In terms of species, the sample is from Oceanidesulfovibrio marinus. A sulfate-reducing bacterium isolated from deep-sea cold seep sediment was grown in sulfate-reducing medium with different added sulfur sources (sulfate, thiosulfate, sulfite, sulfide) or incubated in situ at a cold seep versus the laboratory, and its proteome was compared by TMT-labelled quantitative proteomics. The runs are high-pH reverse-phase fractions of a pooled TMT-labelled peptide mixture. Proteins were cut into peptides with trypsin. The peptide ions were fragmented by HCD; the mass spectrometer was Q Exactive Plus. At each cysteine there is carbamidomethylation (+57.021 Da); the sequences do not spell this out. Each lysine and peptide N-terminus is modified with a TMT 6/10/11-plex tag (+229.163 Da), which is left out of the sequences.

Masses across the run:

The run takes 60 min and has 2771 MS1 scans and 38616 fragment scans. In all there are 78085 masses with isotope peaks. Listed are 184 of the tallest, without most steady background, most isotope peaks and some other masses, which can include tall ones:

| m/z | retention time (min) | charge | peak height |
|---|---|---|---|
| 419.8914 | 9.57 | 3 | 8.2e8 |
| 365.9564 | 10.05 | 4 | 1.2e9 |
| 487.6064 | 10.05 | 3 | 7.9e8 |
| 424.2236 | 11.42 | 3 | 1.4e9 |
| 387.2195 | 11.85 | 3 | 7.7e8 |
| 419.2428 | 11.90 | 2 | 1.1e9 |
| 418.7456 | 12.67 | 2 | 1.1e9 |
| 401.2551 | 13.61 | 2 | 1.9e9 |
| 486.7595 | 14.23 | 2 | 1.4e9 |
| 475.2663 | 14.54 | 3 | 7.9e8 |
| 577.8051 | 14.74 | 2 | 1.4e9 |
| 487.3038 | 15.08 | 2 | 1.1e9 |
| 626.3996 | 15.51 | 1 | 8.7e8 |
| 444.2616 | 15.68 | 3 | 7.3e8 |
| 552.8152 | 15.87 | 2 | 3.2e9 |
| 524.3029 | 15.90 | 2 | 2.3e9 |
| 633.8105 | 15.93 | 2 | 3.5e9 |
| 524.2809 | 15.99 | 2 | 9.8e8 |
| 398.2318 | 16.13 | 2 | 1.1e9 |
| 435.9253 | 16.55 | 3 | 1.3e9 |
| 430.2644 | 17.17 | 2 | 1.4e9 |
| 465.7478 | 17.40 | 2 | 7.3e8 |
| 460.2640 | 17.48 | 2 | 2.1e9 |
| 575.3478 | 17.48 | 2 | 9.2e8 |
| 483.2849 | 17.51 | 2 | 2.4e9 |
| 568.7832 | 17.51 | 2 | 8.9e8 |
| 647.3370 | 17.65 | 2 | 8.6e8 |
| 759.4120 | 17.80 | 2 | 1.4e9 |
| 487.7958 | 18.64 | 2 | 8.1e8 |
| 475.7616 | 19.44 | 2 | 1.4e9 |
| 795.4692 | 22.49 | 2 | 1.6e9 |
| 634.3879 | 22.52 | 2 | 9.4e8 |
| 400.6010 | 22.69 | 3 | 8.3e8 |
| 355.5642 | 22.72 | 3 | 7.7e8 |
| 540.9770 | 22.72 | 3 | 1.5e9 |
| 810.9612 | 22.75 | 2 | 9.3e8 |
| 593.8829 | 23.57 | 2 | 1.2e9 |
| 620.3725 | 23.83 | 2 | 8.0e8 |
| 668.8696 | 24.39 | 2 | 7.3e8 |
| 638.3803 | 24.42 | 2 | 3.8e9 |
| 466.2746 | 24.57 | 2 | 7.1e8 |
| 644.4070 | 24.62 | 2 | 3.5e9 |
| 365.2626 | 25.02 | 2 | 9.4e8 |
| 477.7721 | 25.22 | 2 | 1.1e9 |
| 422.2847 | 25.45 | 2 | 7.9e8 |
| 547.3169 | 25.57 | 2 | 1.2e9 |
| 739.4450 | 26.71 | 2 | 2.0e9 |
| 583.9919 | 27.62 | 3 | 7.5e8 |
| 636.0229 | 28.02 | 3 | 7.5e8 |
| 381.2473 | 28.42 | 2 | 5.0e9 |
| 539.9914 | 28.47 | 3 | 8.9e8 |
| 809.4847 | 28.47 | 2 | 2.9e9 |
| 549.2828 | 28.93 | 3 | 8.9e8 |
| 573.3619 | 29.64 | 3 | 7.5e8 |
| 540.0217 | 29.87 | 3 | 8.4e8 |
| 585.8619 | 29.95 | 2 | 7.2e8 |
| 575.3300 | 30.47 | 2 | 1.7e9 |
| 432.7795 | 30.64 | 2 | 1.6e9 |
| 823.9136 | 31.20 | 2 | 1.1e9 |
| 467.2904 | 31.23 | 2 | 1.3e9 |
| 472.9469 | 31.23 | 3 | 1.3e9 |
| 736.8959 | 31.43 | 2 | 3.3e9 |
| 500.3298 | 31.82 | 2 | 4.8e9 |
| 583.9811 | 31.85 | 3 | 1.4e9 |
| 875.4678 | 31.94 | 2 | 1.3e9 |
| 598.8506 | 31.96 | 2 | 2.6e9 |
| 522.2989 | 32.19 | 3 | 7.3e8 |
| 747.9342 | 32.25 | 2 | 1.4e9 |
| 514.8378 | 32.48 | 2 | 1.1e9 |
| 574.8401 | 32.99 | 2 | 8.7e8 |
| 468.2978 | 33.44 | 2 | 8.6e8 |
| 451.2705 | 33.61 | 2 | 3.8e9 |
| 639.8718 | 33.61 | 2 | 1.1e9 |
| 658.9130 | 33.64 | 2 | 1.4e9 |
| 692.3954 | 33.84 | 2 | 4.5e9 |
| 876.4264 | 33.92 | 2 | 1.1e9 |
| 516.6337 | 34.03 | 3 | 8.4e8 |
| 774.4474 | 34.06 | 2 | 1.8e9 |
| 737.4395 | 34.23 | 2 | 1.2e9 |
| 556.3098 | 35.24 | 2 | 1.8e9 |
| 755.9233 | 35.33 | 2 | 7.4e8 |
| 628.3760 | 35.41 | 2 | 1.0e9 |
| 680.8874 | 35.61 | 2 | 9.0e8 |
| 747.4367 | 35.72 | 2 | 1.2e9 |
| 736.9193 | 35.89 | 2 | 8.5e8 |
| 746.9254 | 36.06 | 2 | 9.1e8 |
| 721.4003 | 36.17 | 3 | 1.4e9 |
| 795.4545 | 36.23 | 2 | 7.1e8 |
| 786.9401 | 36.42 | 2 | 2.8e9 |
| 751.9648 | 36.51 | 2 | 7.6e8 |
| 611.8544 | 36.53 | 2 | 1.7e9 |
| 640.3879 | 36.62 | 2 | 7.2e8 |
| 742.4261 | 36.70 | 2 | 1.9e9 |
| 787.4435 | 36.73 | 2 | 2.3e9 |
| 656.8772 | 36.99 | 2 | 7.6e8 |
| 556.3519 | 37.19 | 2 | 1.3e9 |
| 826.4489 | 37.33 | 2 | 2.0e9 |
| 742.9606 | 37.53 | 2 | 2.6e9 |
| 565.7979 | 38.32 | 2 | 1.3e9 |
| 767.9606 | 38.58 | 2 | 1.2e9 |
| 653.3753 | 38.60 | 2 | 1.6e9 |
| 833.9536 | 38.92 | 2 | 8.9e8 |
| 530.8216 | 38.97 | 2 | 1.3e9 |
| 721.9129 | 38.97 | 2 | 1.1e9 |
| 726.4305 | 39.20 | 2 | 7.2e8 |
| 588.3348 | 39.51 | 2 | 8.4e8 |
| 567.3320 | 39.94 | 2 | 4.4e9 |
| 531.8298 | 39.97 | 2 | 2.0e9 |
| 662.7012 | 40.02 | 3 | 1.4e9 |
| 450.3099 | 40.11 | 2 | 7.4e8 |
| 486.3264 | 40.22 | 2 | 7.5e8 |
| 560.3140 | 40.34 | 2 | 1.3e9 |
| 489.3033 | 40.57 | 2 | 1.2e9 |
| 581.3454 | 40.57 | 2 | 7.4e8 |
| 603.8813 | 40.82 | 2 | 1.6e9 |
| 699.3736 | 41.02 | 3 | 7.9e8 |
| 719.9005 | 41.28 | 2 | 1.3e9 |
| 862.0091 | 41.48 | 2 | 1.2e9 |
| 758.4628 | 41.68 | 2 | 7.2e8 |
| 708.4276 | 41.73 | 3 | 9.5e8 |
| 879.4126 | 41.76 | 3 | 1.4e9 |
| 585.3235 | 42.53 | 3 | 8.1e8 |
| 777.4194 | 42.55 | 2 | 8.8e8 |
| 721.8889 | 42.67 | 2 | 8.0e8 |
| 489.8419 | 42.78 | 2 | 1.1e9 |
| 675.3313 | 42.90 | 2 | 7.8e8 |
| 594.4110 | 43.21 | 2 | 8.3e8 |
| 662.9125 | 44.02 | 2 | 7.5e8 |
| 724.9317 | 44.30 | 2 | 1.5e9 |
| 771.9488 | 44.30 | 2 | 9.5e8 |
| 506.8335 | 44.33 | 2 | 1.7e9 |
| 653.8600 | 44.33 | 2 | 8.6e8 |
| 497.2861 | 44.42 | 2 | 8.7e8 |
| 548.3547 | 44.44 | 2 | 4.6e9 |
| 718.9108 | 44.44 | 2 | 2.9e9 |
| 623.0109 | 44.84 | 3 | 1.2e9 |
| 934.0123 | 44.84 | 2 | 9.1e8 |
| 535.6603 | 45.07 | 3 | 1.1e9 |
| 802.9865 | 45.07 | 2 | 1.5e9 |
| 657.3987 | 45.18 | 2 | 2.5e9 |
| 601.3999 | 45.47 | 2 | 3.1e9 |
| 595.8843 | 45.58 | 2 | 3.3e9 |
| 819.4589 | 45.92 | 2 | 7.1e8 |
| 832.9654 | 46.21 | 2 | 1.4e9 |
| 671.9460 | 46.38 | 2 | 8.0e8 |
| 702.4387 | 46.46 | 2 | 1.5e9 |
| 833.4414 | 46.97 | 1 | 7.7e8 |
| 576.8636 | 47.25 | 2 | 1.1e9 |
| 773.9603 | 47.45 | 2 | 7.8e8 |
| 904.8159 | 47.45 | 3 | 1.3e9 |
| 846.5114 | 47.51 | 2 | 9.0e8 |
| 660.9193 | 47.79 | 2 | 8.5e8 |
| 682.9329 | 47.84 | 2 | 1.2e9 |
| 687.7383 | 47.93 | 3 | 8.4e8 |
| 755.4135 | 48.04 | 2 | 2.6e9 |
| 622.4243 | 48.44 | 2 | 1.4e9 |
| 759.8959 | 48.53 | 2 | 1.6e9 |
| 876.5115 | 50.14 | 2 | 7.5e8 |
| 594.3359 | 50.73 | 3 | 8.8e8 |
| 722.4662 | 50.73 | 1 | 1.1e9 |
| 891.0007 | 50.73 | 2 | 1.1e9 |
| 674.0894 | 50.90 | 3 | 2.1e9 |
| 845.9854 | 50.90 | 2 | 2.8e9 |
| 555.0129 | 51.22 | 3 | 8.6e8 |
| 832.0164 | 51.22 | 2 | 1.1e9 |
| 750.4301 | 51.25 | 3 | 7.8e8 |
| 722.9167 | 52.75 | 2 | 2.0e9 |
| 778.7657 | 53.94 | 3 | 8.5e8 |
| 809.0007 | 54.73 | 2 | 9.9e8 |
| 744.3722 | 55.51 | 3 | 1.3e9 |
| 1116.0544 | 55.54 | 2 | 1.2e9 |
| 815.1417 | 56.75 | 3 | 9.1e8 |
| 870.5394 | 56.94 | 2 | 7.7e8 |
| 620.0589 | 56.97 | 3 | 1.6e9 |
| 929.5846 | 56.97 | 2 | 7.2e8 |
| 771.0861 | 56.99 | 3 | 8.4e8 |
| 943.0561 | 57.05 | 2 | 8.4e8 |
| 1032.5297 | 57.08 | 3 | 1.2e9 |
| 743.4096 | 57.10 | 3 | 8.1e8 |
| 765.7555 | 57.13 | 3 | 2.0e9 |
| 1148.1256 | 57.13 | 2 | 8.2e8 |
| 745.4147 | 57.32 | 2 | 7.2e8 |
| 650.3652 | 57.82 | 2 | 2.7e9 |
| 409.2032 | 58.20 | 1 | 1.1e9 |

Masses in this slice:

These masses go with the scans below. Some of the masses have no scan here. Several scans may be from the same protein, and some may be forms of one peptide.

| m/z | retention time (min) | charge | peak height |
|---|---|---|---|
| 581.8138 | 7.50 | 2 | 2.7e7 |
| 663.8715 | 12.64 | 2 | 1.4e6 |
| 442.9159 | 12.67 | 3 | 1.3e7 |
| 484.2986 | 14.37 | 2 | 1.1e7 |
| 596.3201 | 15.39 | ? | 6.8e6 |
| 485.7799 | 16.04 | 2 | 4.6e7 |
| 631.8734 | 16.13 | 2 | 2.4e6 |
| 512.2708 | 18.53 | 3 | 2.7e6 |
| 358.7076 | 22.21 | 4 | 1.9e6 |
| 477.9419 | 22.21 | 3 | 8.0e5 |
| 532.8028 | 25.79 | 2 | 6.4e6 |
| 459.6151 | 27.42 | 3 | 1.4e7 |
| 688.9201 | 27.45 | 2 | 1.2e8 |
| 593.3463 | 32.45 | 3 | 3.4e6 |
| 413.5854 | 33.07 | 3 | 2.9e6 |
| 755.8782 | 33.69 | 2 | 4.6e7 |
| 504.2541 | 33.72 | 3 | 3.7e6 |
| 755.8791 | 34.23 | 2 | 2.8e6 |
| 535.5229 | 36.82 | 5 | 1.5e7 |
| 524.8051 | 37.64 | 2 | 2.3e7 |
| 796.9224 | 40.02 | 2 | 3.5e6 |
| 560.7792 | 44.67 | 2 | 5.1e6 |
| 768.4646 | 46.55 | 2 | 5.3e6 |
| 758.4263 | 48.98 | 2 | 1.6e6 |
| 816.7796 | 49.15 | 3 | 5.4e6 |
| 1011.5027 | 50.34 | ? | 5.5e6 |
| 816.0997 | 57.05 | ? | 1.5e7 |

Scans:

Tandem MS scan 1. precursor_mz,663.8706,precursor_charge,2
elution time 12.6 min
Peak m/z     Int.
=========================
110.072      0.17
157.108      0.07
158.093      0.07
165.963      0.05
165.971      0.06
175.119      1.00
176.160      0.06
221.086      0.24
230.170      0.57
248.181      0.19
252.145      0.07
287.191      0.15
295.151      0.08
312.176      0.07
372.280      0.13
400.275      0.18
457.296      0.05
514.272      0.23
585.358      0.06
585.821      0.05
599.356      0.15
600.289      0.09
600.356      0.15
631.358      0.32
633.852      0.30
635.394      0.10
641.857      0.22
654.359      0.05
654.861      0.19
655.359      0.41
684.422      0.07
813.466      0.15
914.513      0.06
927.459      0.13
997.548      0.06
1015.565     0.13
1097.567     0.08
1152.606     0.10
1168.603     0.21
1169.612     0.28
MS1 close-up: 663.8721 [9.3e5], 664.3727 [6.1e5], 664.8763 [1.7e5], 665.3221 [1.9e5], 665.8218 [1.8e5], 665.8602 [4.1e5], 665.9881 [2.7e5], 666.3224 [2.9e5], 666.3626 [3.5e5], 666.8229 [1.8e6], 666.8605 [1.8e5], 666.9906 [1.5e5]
Best candidate: GIGQVETTHR, 99%
Protein: Type 1 glutamine amidotransferase (E8L03_11505, A0ABX6NFW7)
Fragment assignments: immonium H at 110.072 | y1-H2O at 157.108 | y1-NH3 at 158.093 | y1 at 175.119 | intact tag at 230.170 | b1 at 287.191 | y2-NH3 at 295.151 | y2 at 312.176 | a2 at 372.280 | b2 at 400.275 | b3 at 457.296 | y4 at 514.272 | b4 at 585.358 | parent-H2O^2+ at 654.861 | parent-NH3^2+ at 655.359 | b5 at 684.422 | b6 at 813.466 | b7 at 914.513 | y8 at 927.459 | b8-H2O at 997.548 | b8 at 1015.565

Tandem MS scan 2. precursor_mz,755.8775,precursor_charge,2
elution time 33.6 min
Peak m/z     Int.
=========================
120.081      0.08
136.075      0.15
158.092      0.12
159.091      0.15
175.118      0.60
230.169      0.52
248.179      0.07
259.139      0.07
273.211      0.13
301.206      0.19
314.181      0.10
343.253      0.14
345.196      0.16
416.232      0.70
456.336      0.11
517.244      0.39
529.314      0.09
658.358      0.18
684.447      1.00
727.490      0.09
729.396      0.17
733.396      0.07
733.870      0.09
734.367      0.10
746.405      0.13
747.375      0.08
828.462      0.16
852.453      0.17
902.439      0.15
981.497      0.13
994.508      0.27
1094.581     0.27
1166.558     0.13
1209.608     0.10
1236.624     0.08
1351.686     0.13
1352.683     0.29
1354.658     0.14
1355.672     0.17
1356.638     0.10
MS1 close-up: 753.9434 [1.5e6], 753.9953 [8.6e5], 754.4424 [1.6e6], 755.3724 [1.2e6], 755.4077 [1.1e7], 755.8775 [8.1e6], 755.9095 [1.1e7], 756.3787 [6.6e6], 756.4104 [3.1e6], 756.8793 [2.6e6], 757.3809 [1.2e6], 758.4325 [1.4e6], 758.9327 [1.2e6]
Best candidate: DGDVTGQWFTR, 90%
Protein: Histone deacetylase (DQK91_07335, A0A6P1ZJ03)
Fragment assignments: immonium F at 120.081 | y1-NH3 at 158.092 | immonium W at 159.091 | y1 at 175.118 | intact tag at 230.169 | y2-NH3 at 259.139 | b1 at 345.196 | b3 at 517.244 | b7 at 902.439 | y8 at 994.508 | y10 at 1166.558
Likely co-fragmented peptide: ADIEAVTSYGVR (2+, m/z 755.41): b2 at 416.232 | b3 at 529.314 | b4 at 658.358 | b5 at 729.396 | b6 at 828.462 | y8 at 852.453 | y9 at 981.497 | y10 at 1094.581 | y11 at 1209.608 | b10 at 1236.624

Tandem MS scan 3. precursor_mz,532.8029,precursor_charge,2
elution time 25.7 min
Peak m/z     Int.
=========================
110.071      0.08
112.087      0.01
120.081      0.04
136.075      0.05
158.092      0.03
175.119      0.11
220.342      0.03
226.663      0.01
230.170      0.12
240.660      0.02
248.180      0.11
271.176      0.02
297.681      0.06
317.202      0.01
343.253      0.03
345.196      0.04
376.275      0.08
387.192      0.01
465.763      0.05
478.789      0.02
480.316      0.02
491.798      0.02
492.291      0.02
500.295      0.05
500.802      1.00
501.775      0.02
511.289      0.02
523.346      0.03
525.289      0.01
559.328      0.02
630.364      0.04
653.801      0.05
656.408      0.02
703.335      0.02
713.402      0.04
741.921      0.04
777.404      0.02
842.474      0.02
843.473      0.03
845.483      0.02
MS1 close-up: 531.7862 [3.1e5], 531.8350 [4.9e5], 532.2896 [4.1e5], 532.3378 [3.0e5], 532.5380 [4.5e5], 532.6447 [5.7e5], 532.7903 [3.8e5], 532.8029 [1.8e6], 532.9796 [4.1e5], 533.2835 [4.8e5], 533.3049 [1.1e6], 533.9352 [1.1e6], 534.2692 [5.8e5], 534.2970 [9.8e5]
Best candidate: DLTAM[+15.9949]LR, 90%
Protein: Sulfurtransferase (DQK91_03930, A0A6P1ZP91)
Fragment assignments: immonium R-NH3 at 112.087 | y1-NH3 at 158.092 | y1 at 175.119 | intact tag at 230.170 | y2-NH3 at 271.176 | a1 at 317.202 | b1 at 345.196 | parent-CH4SO^2+ at 500.802 | b3 at 559.328 | b4 at 630.364 | y6-CH4SO at 656.408 | b5-CH4SO at 713.402 | b5 at 777.404

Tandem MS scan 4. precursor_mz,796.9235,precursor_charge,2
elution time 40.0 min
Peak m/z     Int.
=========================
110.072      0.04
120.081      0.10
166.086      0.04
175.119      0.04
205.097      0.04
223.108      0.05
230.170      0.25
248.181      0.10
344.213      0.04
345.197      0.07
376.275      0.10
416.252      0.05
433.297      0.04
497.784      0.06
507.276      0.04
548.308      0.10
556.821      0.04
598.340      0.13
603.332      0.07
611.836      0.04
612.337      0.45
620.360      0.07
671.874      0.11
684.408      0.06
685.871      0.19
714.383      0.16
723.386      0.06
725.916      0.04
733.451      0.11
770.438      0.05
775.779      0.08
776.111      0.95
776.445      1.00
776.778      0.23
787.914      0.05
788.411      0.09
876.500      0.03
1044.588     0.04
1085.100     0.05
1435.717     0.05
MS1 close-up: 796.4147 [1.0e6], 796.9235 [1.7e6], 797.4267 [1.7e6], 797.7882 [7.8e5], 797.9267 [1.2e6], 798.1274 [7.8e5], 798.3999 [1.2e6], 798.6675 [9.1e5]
Best candidate: DKEYTQFGF, 99%
Protein: Histone deacetylase (DQK91_07335, A0A6P1ZJ03)
Fragment assignments: immonium F at 120.081 | y1 at 166.086 | y2-H2O at 205.097 | y2 at 223.108 | intact tag at 230.170 | b1 at 345.197 | b4^2+ at 497.784 | b5^2+ at 548.308 | b6-H2O^2+ at 603.332 | b6^2+ at 612.337 | b7^2+ at 685.871 | b8^2+ at 714.383 | parent-H2O^2+ at 787.914 | parent-NH3^2+ at 788.411

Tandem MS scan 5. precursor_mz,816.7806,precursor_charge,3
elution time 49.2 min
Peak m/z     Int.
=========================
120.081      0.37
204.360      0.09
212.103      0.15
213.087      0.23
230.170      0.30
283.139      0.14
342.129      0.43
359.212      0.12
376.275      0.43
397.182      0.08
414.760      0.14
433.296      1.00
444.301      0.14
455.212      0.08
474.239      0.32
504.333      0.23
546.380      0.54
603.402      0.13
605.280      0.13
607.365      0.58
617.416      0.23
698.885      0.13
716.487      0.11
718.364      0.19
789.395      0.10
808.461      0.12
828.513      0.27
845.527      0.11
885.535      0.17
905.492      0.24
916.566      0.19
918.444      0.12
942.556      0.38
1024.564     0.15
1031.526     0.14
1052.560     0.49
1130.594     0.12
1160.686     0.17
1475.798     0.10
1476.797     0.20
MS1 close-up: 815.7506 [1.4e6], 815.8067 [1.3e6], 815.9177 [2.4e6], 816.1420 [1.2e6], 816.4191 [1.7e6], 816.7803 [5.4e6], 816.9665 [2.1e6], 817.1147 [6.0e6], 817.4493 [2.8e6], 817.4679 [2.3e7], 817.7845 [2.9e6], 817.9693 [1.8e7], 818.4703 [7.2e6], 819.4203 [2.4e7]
Best candidate: TLYPGSGFPDELGGPNALGK, 99%
Protein: Histone deacetylase (DQK91_07335, A0A6P1ZJ03)
Fragment assignments: immonium F at 120.081 | internal-PN at 212.103 | internal-PD at 213.087 | intact tag at 230.170 | internal-PNA at 283.139 | internal-PDE at 342.129 | y1 at 376.275 | y6^2+ at 414.760 | y2 at 433.296 | b2 at 444.301 | internal-PDEL at 455.212 | y3 at 546.380 | b3 at 607.365 | y4 at 617.416 | y12^2+ at 698.885 | y6 at 828.513 | y7 at 885.535 | b7 at 905.492 | y8 at 942.556 | a8 at 1024.564 | b8 at 1052.560
Likely co-fragmented peptide: EDMIAELVQK (2+, m/z 817.47): b2 at 474.239 | y2 at 504.333 | y3 at 603.402 | b3 at 605.280 | y4 at 716.487 | b4 at 718.364 | b5 at 789.395 | y5 at 845.527 | y6 at 916.566 | b6 at 918.444 | b7 at 1031.526 | b8 at 1130.594 | y8 at 1160.686

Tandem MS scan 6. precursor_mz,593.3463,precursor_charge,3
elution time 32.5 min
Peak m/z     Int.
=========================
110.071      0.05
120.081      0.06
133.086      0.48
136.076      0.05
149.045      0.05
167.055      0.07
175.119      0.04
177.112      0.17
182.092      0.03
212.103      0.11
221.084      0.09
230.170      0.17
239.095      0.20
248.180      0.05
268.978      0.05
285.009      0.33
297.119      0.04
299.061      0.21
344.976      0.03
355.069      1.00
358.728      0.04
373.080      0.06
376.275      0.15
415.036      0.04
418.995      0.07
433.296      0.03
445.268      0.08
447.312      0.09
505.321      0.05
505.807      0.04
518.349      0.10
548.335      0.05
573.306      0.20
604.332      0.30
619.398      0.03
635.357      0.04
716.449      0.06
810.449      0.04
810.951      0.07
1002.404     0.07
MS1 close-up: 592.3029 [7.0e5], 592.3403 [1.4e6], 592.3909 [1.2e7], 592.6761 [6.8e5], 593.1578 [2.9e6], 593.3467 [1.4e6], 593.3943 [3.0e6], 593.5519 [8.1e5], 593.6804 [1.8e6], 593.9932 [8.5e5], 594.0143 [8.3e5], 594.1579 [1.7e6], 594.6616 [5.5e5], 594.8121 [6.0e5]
Best candidate: FQVVADRVEEK, 90%
Protein: YbbR-like domain-containing protein (E8L03_06285, A0ABX6NE08)
Fragment assignments: immonium F at 120.081 | intact tag at 230.170 | y1 at 376.275 | y5^2+ at 445.268 | y2 at 505.321

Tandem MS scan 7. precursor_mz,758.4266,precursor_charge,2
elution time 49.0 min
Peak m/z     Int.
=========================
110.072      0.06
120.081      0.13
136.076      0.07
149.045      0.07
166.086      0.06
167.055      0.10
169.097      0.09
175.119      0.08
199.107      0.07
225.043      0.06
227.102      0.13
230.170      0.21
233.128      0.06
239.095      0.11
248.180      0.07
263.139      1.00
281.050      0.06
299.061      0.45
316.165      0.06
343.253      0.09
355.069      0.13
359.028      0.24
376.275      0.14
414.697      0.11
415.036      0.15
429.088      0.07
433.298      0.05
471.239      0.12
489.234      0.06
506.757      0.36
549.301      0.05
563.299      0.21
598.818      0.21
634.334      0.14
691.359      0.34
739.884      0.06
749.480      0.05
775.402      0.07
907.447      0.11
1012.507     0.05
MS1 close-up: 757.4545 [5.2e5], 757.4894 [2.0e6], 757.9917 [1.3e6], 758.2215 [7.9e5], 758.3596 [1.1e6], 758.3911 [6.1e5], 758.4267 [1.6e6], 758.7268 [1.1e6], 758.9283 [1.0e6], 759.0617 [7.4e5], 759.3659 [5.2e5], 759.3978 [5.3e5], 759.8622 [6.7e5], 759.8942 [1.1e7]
Best candidate: no reliable match

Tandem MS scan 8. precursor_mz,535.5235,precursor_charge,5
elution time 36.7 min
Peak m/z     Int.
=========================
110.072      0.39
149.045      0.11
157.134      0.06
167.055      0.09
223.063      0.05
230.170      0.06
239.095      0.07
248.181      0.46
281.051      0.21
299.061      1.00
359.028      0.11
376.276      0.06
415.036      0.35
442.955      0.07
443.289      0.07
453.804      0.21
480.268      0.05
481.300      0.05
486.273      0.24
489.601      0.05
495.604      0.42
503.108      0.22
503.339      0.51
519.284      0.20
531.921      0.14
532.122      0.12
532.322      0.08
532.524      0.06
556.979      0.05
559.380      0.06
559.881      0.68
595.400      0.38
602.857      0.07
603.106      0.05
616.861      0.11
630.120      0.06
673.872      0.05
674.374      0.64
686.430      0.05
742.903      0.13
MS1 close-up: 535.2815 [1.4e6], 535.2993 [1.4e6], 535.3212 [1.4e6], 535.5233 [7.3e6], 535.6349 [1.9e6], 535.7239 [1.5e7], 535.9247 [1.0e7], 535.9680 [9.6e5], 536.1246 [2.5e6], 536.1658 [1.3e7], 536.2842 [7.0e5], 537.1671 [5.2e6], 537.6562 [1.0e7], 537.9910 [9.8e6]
Best candidate: none found

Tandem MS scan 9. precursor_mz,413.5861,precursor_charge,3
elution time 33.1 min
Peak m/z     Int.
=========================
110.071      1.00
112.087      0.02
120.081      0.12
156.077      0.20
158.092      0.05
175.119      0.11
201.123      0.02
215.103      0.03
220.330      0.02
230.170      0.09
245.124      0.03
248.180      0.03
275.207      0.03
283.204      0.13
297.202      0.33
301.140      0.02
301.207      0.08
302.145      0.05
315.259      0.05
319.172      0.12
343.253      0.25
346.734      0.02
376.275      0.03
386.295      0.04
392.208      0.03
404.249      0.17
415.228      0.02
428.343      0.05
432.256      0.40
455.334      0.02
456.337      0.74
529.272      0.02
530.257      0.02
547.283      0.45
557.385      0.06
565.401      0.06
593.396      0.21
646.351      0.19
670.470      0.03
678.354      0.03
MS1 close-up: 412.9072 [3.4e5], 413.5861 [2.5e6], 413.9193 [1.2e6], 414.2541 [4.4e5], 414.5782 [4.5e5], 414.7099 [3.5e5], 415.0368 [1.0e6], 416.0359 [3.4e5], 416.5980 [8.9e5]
Best candidate: LLHVDLGSR, 99%
Protein: Aldehyde ferredoxin oxidoreductase (E8L03_11255, A0ABX6NFT8)
Fragment assignments: immonium H at 110.071 | immonium R-NH3 at 112.087 | y1-NH3 at 158.092 | y1 at 175.119 | internal-VD at 215.103 | intact tag at 230.170 | y2-NH3 at 245.124 | b3^2+ at 297.202 | y3-NH3 at 302.145 | a1 at 315.259 | y3 at 319.172 | b1 at 343.253 | b4^2+ at 346.734 | y7^2+ at 392.208 | b5^2+ at 404.249 | y4-NH3 at 415.228 | a2 at 428.343 | y4 at 432.256 | b2 at 456.337 | y5-H2O at 529.272 | y5-NH3 at 530.257 | y5 at 547.283 | a3 at 565.401 | b3 at 593.396 | y6 at 646.351

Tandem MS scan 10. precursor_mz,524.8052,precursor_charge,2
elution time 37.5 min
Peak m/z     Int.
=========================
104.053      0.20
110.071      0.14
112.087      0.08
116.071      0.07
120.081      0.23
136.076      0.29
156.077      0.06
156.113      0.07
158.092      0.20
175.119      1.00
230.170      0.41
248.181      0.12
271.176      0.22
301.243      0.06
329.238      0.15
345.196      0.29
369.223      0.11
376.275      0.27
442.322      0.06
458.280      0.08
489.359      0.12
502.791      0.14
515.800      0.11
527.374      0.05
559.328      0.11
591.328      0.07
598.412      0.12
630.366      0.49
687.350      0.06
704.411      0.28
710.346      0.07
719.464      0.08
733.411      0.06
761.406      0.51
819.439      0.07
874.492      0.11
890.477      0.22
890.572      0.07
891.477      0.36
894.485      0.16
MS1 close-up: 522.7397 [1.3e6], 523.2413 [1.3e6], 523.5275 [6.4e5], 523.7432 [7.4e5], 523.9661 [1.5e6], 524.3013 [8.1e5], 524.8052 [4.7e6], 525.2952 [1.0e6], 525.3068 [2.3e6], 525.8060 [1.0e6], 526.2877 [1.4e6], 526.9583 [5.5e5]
Against scan 3, this peptide measures about 16.00 Da lighter. The peaks in common include scan 3's b1, b3, b4 and y1. Moved by the same mass: scan 3's b5 to 761.406.
Best candidate: DLTAMLR, 99%
Protein: Sulfurtransferase (DQK91_03930, A0A6P1ZP91)
Fragment assignments: immonium M at 104.053 | immonium R-NH3 at 112.087 | y1-NH3 at 158.092 | y1 at 175.119 | intact tag at 230.170 | y2-NH3 at 271.176 | b1 at 345.196 | b2 at 458.280 | parent-H2O^2+ at 515.800 | b3 at 559.328 | y5 at 591.328 | b4 at 630.366 | y6 at 704.411 | a5 at 733.411 | b5 at 761.406 | b6 at 874.492

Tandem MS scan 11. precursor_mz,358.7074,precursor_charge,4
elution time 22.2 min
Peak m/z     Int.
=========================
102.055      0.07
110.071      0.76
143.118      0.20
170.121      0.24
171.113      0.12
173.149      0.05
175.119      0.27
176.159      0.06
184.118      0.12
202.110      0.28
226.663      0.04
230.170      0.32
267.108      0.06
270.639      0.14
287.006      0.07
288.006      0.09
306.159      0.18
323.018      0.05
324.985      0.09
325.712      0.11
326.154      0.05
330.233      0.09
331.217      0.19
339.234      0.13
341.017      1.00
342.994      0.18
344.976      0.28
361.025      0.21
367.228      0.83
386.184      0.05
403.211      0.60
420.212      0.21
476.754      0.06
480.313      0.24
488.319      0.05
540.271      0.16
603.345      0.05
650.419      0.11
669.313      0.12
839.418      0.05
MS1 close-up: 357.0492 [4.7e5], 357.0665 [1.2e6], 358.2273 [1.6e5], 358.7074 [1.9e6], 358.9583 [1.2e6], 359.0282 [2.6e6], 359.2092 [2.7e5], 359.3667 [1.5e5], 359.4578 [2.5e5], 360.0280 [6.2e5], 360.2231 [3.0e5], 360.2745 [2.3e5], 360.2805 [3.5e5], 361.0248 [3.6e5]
Best candidate: HILGLEHPMR, 99%
Protein: ATP-binding cassette domain-containing protein (E8L03_14340, A0ABX6NHB6)
Fragment assignments: immonium E at 102.055 | immonium H at 110.071 | internal-LG-CO at 143.118 | internal-LG at 171.113 | y1 at 175.119 | b1^2+ at 184.118 | y3^2+ at 202.110 | intact tag at 230.170 | internal-EH at 267.108 | y4^2+ at 270.639 | y2 at 306.159 | b4^2+ at 325.712 | y5-H2O^2+ at 326.154 | a1 at 339.234 | b1 at 367.228 | y3-NH3 at 386.184 | y3 at 403.211 | y7^2+ at 420.212 | y8^2+ at 476.754 | b2 at 480.313 | y4 at 540.271 | b4 at 650.419 | y5 at 669.313 | y7 at 839.418

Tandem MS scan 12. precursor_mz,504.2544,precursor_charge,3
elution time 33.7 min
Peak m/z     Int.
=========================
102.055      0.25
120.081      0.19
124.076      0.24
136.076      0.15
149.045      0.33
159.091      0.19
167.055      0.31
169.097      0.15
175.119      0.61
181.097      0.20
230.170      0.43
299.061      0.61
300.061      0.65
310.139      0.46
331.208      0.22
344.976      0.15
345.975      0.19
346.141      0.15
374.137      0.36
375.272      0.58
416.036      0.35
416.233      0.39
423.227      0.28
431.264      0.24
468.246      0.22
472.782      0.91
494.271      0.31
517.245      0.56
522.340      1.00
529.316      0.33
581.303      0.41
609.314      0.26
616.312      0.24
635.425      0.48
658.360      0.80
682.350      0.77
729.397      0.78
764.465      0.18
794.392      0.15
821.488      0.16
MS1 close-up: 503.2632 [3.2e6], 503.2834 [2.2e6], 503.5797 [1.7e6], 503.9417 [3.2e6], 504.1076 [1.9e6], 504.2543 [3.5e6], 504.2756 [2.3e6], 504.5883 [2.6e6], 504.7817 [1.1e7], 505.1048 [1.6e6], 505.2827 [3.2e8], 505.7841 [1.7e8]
Best candidate: DGDVTGQWFTR, 99%
Protein: Histone deacetylase (DQK91_07335, A0A6P1ZJ03)
Fragment assignments: immonium F at 120.081 | immonium W at 159.091 | y1 at 175.119 | intact tag at 230.170 | b3 at 517.245 | y4 at 609.314 | b4 at 616.312 | y6 at 794.392
Likely co-fragmented peptide: ADIEAVTSYGVR (3+, m/z 503.94): y3 at 331.208 | b2 at 416.233 | y4 at 494.271 | b3 at 529.316 | y5 at 581.303 | b4 at 658.360 | y6 at 682.350 | b5 at 729.397

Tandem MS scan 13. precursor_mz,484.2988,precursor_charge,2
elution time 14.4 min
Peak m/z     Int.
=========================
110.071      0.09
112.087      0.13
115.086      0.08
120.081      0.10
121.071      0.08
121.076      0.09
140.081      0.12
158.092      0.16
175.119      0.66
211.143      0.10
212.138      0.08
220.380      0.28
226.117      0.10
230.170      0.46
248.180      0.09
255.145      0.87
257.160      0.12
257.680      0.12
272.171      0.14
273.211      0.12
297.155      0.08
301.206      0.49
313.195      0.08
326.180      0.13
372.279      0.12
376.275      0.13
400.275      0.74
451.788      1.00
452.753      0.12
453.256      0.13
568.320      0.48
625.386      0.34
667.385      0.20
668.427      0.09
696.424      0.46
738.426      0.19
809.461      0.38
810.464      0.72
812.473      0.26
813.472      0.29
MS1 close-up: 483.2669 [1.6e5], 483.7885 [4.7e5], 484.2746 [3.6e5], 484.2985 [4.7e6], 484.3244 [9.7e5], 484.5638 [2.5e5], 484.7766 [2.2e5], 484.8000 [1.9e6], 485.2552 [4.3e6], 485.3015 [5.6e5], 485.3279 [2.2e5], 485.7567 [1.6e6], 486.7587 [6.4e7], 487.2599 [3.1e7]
Best candidate: AVPQAPR, 99%
Protein: Sulfurtransferase (DQK91_03930, A0A6P1ZP91)
Fragment assignments: immonium R-NH3 at 112.087 | y1-NH3 at 158.092 | y1 at 175.119 | internal-PQ at 226.117 | intact tag at 230.170 | y2-NH3 at 255.145 | y2 at 272.171 | a1 at 273.211 | internal-PQA at 297.155 | b1 at 301.206 | y3-NH3 at 326.180 | a2 at 372.279 | b2 at 400.275 | y4-H2O at 453.256 | y5 at 568.320 | b4 at 625.386 | y6 at 667.385 | a5 at 668.427 | b5 at 696.424

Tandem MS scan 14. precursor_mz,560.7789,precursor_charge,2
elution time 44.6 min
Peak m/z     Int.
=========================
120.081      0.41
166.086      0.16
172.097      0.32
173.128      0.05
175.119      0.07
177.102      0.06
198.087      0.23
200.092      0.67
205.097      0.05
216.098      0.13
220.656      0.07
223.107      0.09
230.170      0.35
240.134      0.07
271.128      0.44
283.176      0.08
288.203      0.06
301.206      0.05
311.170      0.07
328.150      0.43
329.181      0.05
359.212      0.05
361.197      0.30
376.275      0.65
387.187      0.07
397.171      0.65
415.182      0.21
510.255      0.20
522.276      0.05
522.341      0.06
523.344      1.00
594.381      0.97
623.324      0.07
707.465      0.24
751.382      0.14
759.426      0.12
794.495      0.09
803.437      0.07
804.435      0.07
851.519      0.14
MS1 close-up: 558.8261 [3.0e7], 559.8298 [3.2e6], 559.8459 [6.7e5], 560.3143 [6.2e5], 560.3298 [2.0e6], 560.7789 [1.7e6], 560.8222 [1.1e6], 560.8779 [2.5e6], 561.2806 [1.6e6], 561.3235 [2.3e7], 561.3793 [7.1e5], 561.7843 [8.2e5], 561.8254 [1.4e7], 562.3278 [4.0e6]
Best candidate: EYTQFGF, 90%
Protein: Histone deacetylase (DQK91_07335, A0A6P1ZJ03)
Fragment assignments: immonium F at 120.081 | y1 at 166.086 | y2-H2O at 205.097 | y2 at 223.107 | intact tag at 230.170 | b1 at 359.212 | b2 at 522.276 | b3 at 623.324 | b4 at 751.382

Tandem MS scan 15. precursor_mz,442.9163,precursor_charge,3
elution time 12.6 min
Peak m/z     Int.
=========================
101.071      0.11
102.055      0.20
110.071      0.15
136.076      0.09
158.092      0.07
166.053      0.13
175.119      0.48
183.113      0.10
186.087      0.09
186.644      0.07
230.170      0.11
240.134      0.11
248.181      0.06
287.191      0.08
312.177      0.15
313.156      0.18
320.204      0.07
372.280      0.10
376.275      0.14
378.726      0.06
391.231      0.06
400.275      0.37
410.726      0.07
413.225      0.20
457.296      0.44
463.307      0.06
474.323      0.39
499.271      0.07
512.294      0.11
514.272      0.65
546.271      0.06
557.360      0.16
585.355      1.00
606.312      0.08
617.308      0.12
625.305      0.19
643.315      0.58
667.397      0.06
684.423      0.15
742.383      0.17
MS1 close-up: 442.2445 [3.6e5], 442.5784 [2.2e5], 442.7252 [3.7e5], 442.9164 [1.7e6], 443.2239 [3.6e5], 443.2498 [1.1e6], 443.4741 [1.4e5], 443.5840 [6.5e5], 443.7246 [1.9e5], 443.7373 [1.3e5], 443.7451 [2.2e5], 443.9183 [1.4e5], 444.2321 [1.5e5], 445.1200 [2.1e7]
Same neutral mass as scan 1, in a different charge state and at about the same time. Shared peaks include that scan's b1, b2, b3, b4, b5, y1, y2 and y4.
Best candidate: GIGQVETTHR, 99%
Protein: Type 1 glutamine amidotransferase (E8L03_11505, A0ABX6NFW7)
Fragment assignments: immonium Q at 101.071 | immonium E at 102.055 | immonium H at 110.071 | y1-NH3 at 158.092 | y1 at 175.119 | internal-GQ at 186.087 | intact tag at 230.170 | b1 at 287.191 | y2 at 312.177 | y5-H2O^2+ at 313.156 | a2 at 372.280 | b2 at 400.275 | y3 at 413.225 | b3 at 457.296 | y4 at 514.272 | a4 at 557.360 | b4 at 585.355 | y5-H2O at 625.305 | y5 at 643.315 | b5-NH3 at 667.397 | b5 at 684.423 | y6 at 742.383

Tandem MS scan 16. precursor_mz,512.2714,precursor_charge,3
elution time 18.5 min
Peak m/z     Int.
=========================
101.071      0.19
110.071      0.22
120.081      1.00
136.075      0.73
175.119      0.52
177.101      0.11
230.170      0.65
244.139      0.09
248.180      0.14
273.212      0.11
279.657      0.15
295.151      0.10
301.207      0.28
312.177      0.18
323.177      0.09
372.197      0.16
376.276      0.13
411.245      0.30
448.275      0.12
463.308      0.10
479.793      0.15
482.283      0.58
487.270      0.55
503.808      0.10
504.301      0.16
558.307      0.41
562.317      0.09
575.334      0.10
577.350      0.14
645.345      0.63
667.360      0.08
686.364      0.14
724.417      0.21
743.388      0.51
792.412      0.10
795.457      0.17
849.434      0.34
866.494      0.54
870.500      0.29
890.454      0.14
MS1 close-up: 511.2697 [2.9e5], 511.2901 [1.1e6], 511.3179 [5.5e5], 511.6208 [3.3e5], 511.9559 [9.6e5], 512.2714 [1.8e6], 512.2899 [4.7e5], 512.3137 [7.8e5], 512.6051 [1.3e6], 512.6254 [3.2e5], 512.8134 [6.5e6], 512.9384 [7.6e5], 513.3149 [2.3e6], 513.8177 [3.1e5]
Best candidate: EQAQGFYAVHR, 99%
Protein: Nucleoside diphosphate kinase (ndk, A0A6P1ZEC6)
Fragment assignments: immonium Q at 101.071 | immonium H at 110.071 | immonium F at 120.081 | immonium Y at 136.075 | y1 at 175.119 | intact tag at 230.170 | y2-NH3 at 295.151 | y2 at 312.177 | y5^2+ at 323.177 | y3 at 411.245 | y4 at 482.283 | b2 at 487.270 | b3 at 558.307 | y5 at 645.345 | b4 at 686.364 | b5 at 743.388 | y6 at 792.412 | y7 at 849.434 | b6 at 890.454

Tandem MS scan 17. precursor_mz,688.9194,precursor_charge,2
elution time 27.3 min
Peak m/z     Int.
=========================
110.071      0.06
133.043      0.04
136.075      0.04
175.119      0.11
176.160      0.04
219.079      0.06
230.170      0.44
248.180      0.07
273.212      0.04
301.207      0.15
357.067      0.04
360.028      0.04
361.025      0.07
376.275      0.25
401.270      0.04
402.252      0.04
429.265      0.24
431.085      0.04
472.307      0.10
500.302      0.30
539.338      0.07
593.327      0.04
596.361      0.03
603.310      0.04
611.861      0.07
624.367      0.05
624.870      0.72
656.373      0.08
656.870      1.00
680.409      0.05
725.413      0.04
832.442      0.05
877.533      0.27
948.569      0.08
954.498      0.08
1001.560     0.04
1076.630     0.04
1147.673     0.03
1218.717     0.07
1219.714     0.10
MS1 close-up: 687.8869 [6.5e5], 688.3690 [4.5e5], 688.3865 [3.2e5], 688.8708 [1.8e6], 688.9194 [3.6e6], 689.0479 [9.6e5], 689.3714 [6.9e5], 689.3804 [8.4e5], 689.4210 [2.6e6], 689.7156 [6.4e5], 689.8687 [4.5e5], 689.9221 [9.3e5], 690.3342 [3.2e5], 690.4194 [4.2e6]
Best candidate: AQAPQLYK, 99%
Protein: Pantothenate synthetase (panC, A0ABX6NH73)
Fragment assignments: immonium Y at 136.075 | intact tag at 230.170 | a1 at 273.212 | b1 at 301.207 | y1 at 376.275 | a2 at 401.270 | b2 at 429.265 | a3 at 472.307 | b3 at 500.302 | y2 at 539.338 | parent-NH3^2+ at 680.409 | b5 at 725.413 | y5 at 877.533 | y6 at 948.569 | b7 at 1001.560 | y7 at 1076.630

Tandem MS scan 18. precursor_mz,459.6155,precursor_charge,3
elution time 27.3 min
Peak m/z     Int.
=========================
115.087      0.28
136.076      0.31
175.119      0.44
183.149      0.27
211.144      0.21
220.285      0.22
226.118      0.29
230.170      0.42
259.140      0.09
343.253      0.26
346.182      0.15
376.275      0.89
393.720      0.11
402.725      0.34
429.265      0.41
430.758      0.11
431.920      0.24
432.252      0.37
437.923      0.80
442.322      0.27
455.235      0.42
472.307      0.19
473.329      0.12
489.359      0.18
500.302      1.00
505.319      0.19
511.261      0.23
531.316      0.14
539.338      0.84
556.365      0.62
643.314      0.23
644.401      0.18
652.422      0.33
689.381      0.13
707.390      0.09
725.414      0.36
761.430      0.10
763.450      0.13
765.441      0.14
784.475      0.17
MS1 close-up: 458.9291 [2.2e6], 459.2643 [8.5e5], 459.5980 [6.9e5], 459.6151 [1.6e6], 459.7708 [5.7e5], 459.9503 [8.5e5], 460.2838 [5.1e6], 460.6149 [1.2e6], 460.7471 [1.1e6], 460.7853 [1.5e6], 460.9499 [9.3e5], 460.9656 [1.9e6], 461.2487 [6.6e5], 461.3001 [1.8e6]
The same neutral mass as scan 17, in a different charge state and at about the same time. Recurring here: that scan's b2, b3, b5, y1 and y2.
Best candidate: AQAPQLYK, 99%
Protein: Pantothenate synthetase (panC, A0ABX6NH73)
Fragment assignments: immonium Y at 136.076 | intact tag at 230.170 | y1 at 376.275 | b2 at 429.265 | y5-NH3^2+ at 430.758 | a3 at 472.307 | b3 at 500.302 | y2 at 539.338 | y3 at 652.422 | b5 at 725.414 | y4-NH3 at 763.450

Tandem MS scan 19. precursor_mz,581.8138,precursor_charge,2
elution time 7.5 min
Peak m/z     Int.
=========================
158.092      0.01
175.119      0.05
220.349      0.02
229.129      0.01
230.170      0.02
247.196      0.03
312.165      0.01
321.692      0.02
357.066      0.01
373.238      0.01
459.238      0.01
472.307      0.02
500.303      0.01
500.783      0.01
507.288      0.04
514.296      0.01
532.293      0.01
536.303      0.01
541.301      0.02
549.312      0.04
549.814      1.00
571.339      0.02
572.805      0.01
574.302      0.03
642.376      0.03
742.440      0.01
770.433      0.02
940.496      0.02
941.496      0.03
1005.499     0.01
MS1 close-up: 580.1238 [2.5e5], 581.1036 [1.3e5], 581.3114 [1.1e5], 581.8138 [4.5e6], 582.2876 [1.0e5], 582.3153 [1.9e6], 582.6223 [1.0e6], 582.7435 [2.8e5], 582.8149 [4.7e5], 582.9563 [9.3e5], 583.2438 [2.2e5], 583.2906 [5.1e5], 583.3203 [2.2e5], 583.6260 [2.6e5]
Best candidate: GNVAAQM[+15.9949]AR, 90%
Protein: Sulfurtransferase (DQK91_03930, A0A6P1ZP91)
Fragment assignments: y1-NH3 at 158.092 | y1 at 175.119 | y2-NH3 at 229.129 | intact tag at 230.170 | a2 at 373.238 | a3 at 472.307 | b3 at 500.303 | parent-CH4SO^2+ at 549.814 | b4 at 571.339 | parent-H2O^2+ at 572.805 | b5 at 642.376 | a6 at 742.440 | b6 at 770.433

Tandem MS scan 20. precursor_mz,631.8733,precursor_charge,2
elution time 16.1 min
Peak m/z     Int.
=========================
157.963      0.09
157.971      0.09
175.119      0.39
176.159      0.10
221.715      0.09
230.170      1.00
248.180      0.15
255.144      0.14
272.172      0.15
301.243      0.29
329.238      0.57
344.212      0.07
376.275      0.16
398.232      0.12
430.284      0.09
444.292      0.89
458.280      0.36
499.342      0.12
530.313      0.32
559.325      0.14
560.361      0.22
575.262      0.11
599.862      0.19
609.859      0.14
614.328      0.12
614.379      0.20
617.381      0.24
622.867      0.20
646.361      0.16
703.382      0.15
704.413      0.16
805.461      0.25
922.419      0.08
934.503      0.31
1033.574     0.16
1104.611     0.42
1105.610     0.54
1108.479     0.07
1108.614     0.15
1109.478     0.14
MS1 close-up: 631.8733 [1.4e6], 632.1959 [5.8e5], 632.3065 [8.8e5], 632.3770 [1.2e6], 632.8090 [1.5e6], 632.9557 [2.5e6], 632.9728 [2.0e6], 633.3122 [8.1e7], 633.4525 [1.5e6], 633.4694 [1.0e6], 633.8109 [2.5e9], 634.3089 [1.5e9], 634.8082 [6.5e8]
Best candidate: VETSGPSK, 99%
Protein: CBM-cenC domain-containing protein (DQK91_09370, A0A6P1ZHL1)
Fragment assignments: intact tag at 230.170 | a1 at 301.243 | b1 at 329.238 | y1 at 376.275 | a2 at 430.284 | b2 at 458.280 | b3 at 559.325 | y3 at 560.361 | y4 at 617.381 | parent-H2O^2+ at 622.867 | b4 at 646.361 | b5 at 703.382 | y5 at 704.413 | y6 at 805.461 | y7 at 934.503

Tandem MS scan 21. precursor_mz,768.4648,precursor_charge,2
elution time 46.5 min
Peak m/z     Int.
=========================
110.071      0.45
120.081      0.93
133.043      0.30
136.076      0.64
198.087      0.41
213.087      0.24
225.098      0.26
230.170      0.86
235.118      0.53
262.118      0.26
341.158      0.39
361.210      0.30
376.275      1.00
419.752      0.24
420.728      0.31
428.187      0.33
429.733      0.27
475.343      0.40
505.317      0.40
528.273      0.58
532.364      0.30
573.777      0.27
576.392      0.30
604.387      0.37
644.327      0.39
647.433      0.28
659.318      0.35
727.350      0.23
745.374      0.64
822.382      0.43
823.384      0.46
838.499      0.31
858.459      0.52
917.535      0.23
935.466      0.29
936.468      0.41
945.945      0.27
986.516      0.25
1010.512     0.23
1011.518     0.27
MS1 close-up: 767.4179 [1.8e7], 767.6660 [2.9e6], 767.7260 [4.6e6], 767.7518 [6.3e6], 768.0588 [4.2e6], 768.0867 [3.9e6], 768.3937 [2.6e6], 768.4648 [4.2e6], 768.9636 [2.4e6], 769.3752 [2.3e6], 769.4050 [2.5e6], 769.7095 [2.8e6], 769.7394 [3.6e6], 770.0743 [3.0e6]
Best candidate: FLNTALDVGK, 55%
Protein: Type 1 glutamine amidotransferase (E8L03_11505, A0ABX6NFW7), if the peptide is right
Fragment assignments: immonium F at 120.081 | intact tag at 230.170 | y1 at 376.275 | y3 at 532.364

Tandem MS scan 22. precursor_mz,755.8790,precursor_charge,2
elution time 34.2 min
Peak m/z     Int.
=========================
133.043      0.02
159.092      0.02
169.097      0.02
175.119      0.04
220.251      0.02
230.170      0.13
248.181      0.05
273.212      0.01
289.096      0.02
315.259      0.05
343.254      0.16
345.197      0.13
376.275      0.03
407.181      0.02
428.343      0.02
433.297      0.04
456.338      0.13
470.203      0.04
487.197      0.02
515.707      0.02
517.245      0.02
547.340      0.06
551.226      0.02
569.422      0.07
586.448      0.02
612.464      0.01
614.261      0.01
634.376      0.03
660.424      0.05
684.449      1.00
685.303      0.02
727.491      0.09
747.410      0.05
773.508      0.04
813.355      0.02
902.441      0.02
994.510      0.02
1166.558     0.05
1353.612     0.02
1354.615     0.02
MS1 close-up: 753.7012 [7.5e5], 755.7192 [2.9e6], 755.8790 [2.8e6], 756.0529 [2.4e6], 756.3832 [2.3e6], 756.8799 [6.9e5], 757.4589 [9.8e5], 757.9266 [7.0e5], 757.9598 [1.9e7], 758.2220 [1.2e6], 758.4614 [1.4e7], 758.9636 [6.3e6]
The same precursor as scan 2. The peaks in common include scan 2's b1, b3, b7, y1, y8 and y10.
Best candidate: DGDVTGQWFTR, 90%
Protein: Histone deacetylase (DQK91_07335, A0A6P1ZJ03)
Fragment assignments: immonium W at 159.092 | y1 at 175.119 | intact tag at 230.170 | b1 at 345.197 | b3 at 517.245 | b7 at 902.441 | y8 at 994.510 | y10 at 1166.558

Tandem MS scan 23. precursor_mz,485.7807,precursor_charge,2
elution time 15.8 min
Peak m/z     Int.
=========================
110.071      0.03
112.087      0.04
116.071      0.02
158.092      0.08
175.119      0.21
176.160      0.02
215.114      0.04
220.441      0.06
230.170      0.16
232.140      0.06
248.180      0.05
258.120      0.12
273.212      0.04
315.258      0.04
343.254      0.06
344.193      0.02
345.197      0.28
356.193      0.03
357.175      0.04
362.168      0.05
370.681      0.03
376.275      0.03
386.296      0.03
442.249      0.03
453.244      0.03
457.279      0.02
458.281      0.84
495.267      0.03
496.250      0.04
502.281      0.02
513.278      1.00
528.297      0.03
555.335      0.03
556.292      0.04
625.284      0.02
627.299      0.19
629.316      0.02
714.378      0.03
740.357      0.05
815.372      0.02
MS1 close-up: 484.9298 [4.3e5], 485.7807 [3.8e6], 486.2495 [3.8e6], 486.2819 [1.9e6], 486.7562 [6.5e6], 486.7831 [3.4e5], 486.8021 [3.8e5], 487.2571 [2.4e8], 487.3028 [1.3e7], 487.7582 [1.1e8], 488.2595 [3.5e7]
Best candidate: IDPPSGR, 65%
Protein: Pantothenate synthetase (panC, A0ABX6NH73), if the peptide is right
Fragment assignments: immonium R-NH3 at 112.087 | y1-NH3 at 158.092 | y1 at 175.119 | y2-NH3 at 215.114 | intact tag at 230.170 | y2 at 232.140 | a1 at 315.258 | b1 at 343.254 | b2 at 458.281 | y5-H2O at 495.267 | y5-NH3 at 496.250 | y5 at 513.278 | b3 at 555.335

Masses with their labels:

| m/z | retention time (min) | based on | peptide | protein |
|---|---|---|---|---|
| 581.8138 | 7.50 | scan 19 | GNVAAQM[+15.9949]AR | Sulfurtransferase (A0A6P1ZP91) |
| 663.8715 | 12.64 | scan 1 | GIGQVETTHR | Type 1 glutamine amidotransferase (A0ABX6NFW7) |
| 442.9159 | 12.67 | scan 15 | GIGQVETTHR | Type 1 glutamine amidotransferase (A0ABX6NFW7) |
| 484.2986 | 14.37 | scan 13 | AVPQAPR | Sulfurtransferase (A0A6P1ZP91) |
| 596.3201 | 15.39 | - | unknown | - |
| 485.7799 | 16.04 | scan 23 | IDPPSGR (uncertain) | panC, if the peptide is right |
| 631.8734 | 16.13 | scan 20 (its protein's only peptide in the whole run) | VETSGPSK | CBM-cenC domain-containing protein (A0A6P1ZHL1) (rests on one peptide) |
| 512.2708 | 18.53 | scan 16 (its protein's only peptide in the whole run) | EQAQGFYAVHR | ndk (rests on one peptide) |
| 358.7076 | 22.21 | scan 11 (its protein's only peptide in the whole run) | HILGLEHPMR | ATP-binding cassette domain-containing protein (A0ABX6NHB6) (rests on one peptide) |
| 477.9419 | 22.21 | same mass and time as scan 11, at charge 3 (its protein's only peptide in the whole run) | HILGLEHPMR | ATP-binding cassette domain-containing protein (A0ABX6NHB6) (rests on one peptide) |
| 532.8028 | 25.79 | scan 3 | DLTAM[+15.9949]LR | Sulfurtransferase (A0A6P1ZP91) |
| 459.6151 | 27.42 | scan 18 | AQAPQLYK | panC |
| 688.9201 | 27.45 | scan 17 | AQAPQLYK | panC |
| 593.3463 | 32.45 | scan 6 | FQVVADRVEEK | YbbR-like domain-containing protein (A0ABX6NE08) |
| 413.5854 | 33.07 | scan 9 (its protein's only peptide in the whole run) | LLHVDLGSR | Aldehyde ferredoxin oxidoreductase (A0ABX6NFT8) (rests on one peptide) |
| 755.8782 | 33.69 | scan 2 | DGDVTGQWFTR | Histone deacetylase (A0A6P1ZJ03) |
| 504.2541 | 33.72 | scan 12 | DGDVTGQWFTR | Histone deacetylase (A0A6P1ZJ03) |
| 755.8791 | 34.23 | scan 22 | DGDVTGQWFTR | Histone deacetylase (A0A6P1ZJ03) |
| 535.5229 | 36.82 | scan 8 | unknown | - |
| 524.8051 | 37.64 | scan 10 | DLTAMLR | Sulfurtransferase (A0A6P1ZP91) |
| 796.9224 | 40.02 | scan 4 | DKEYTQFGF | Histone deacetylase (A0A6P1ZJ03) |
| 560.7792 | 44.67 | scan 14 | EYTQFGF | Histone deacetylase (A0A6P1ZJ03) |
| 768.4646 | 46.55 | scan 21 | FLNTALDVGK (uncertain) | Type 1 glutamine amidotransferase (A0ABX6NFW7), if the peptide is right |
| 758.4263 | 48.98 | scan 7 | unknown | - |
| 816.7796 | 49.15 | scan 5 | TLYPGSGFPDELGGPNALGK | Histone deacetylase (A0A6P1ZJ03) |
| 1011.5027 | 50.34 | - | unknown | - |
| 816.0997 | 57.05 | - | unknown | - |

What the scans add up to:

- Scans 2, 4, 5, 12, 14 and 22: 4 peptides of Histone deacetylase (DQK91_07335, A0A6P1ZJ03). These scans cover residues 179-198, 340-350 and 431-439 of its 439 residues.
- Scans 3, 10, 13 and 19: 3 peptides of Sulfurtransferase (DQK91_03930, A0A6P1ZP91). These scans cover residues 81-89, 110-116 and 125-131 of its 313 residues.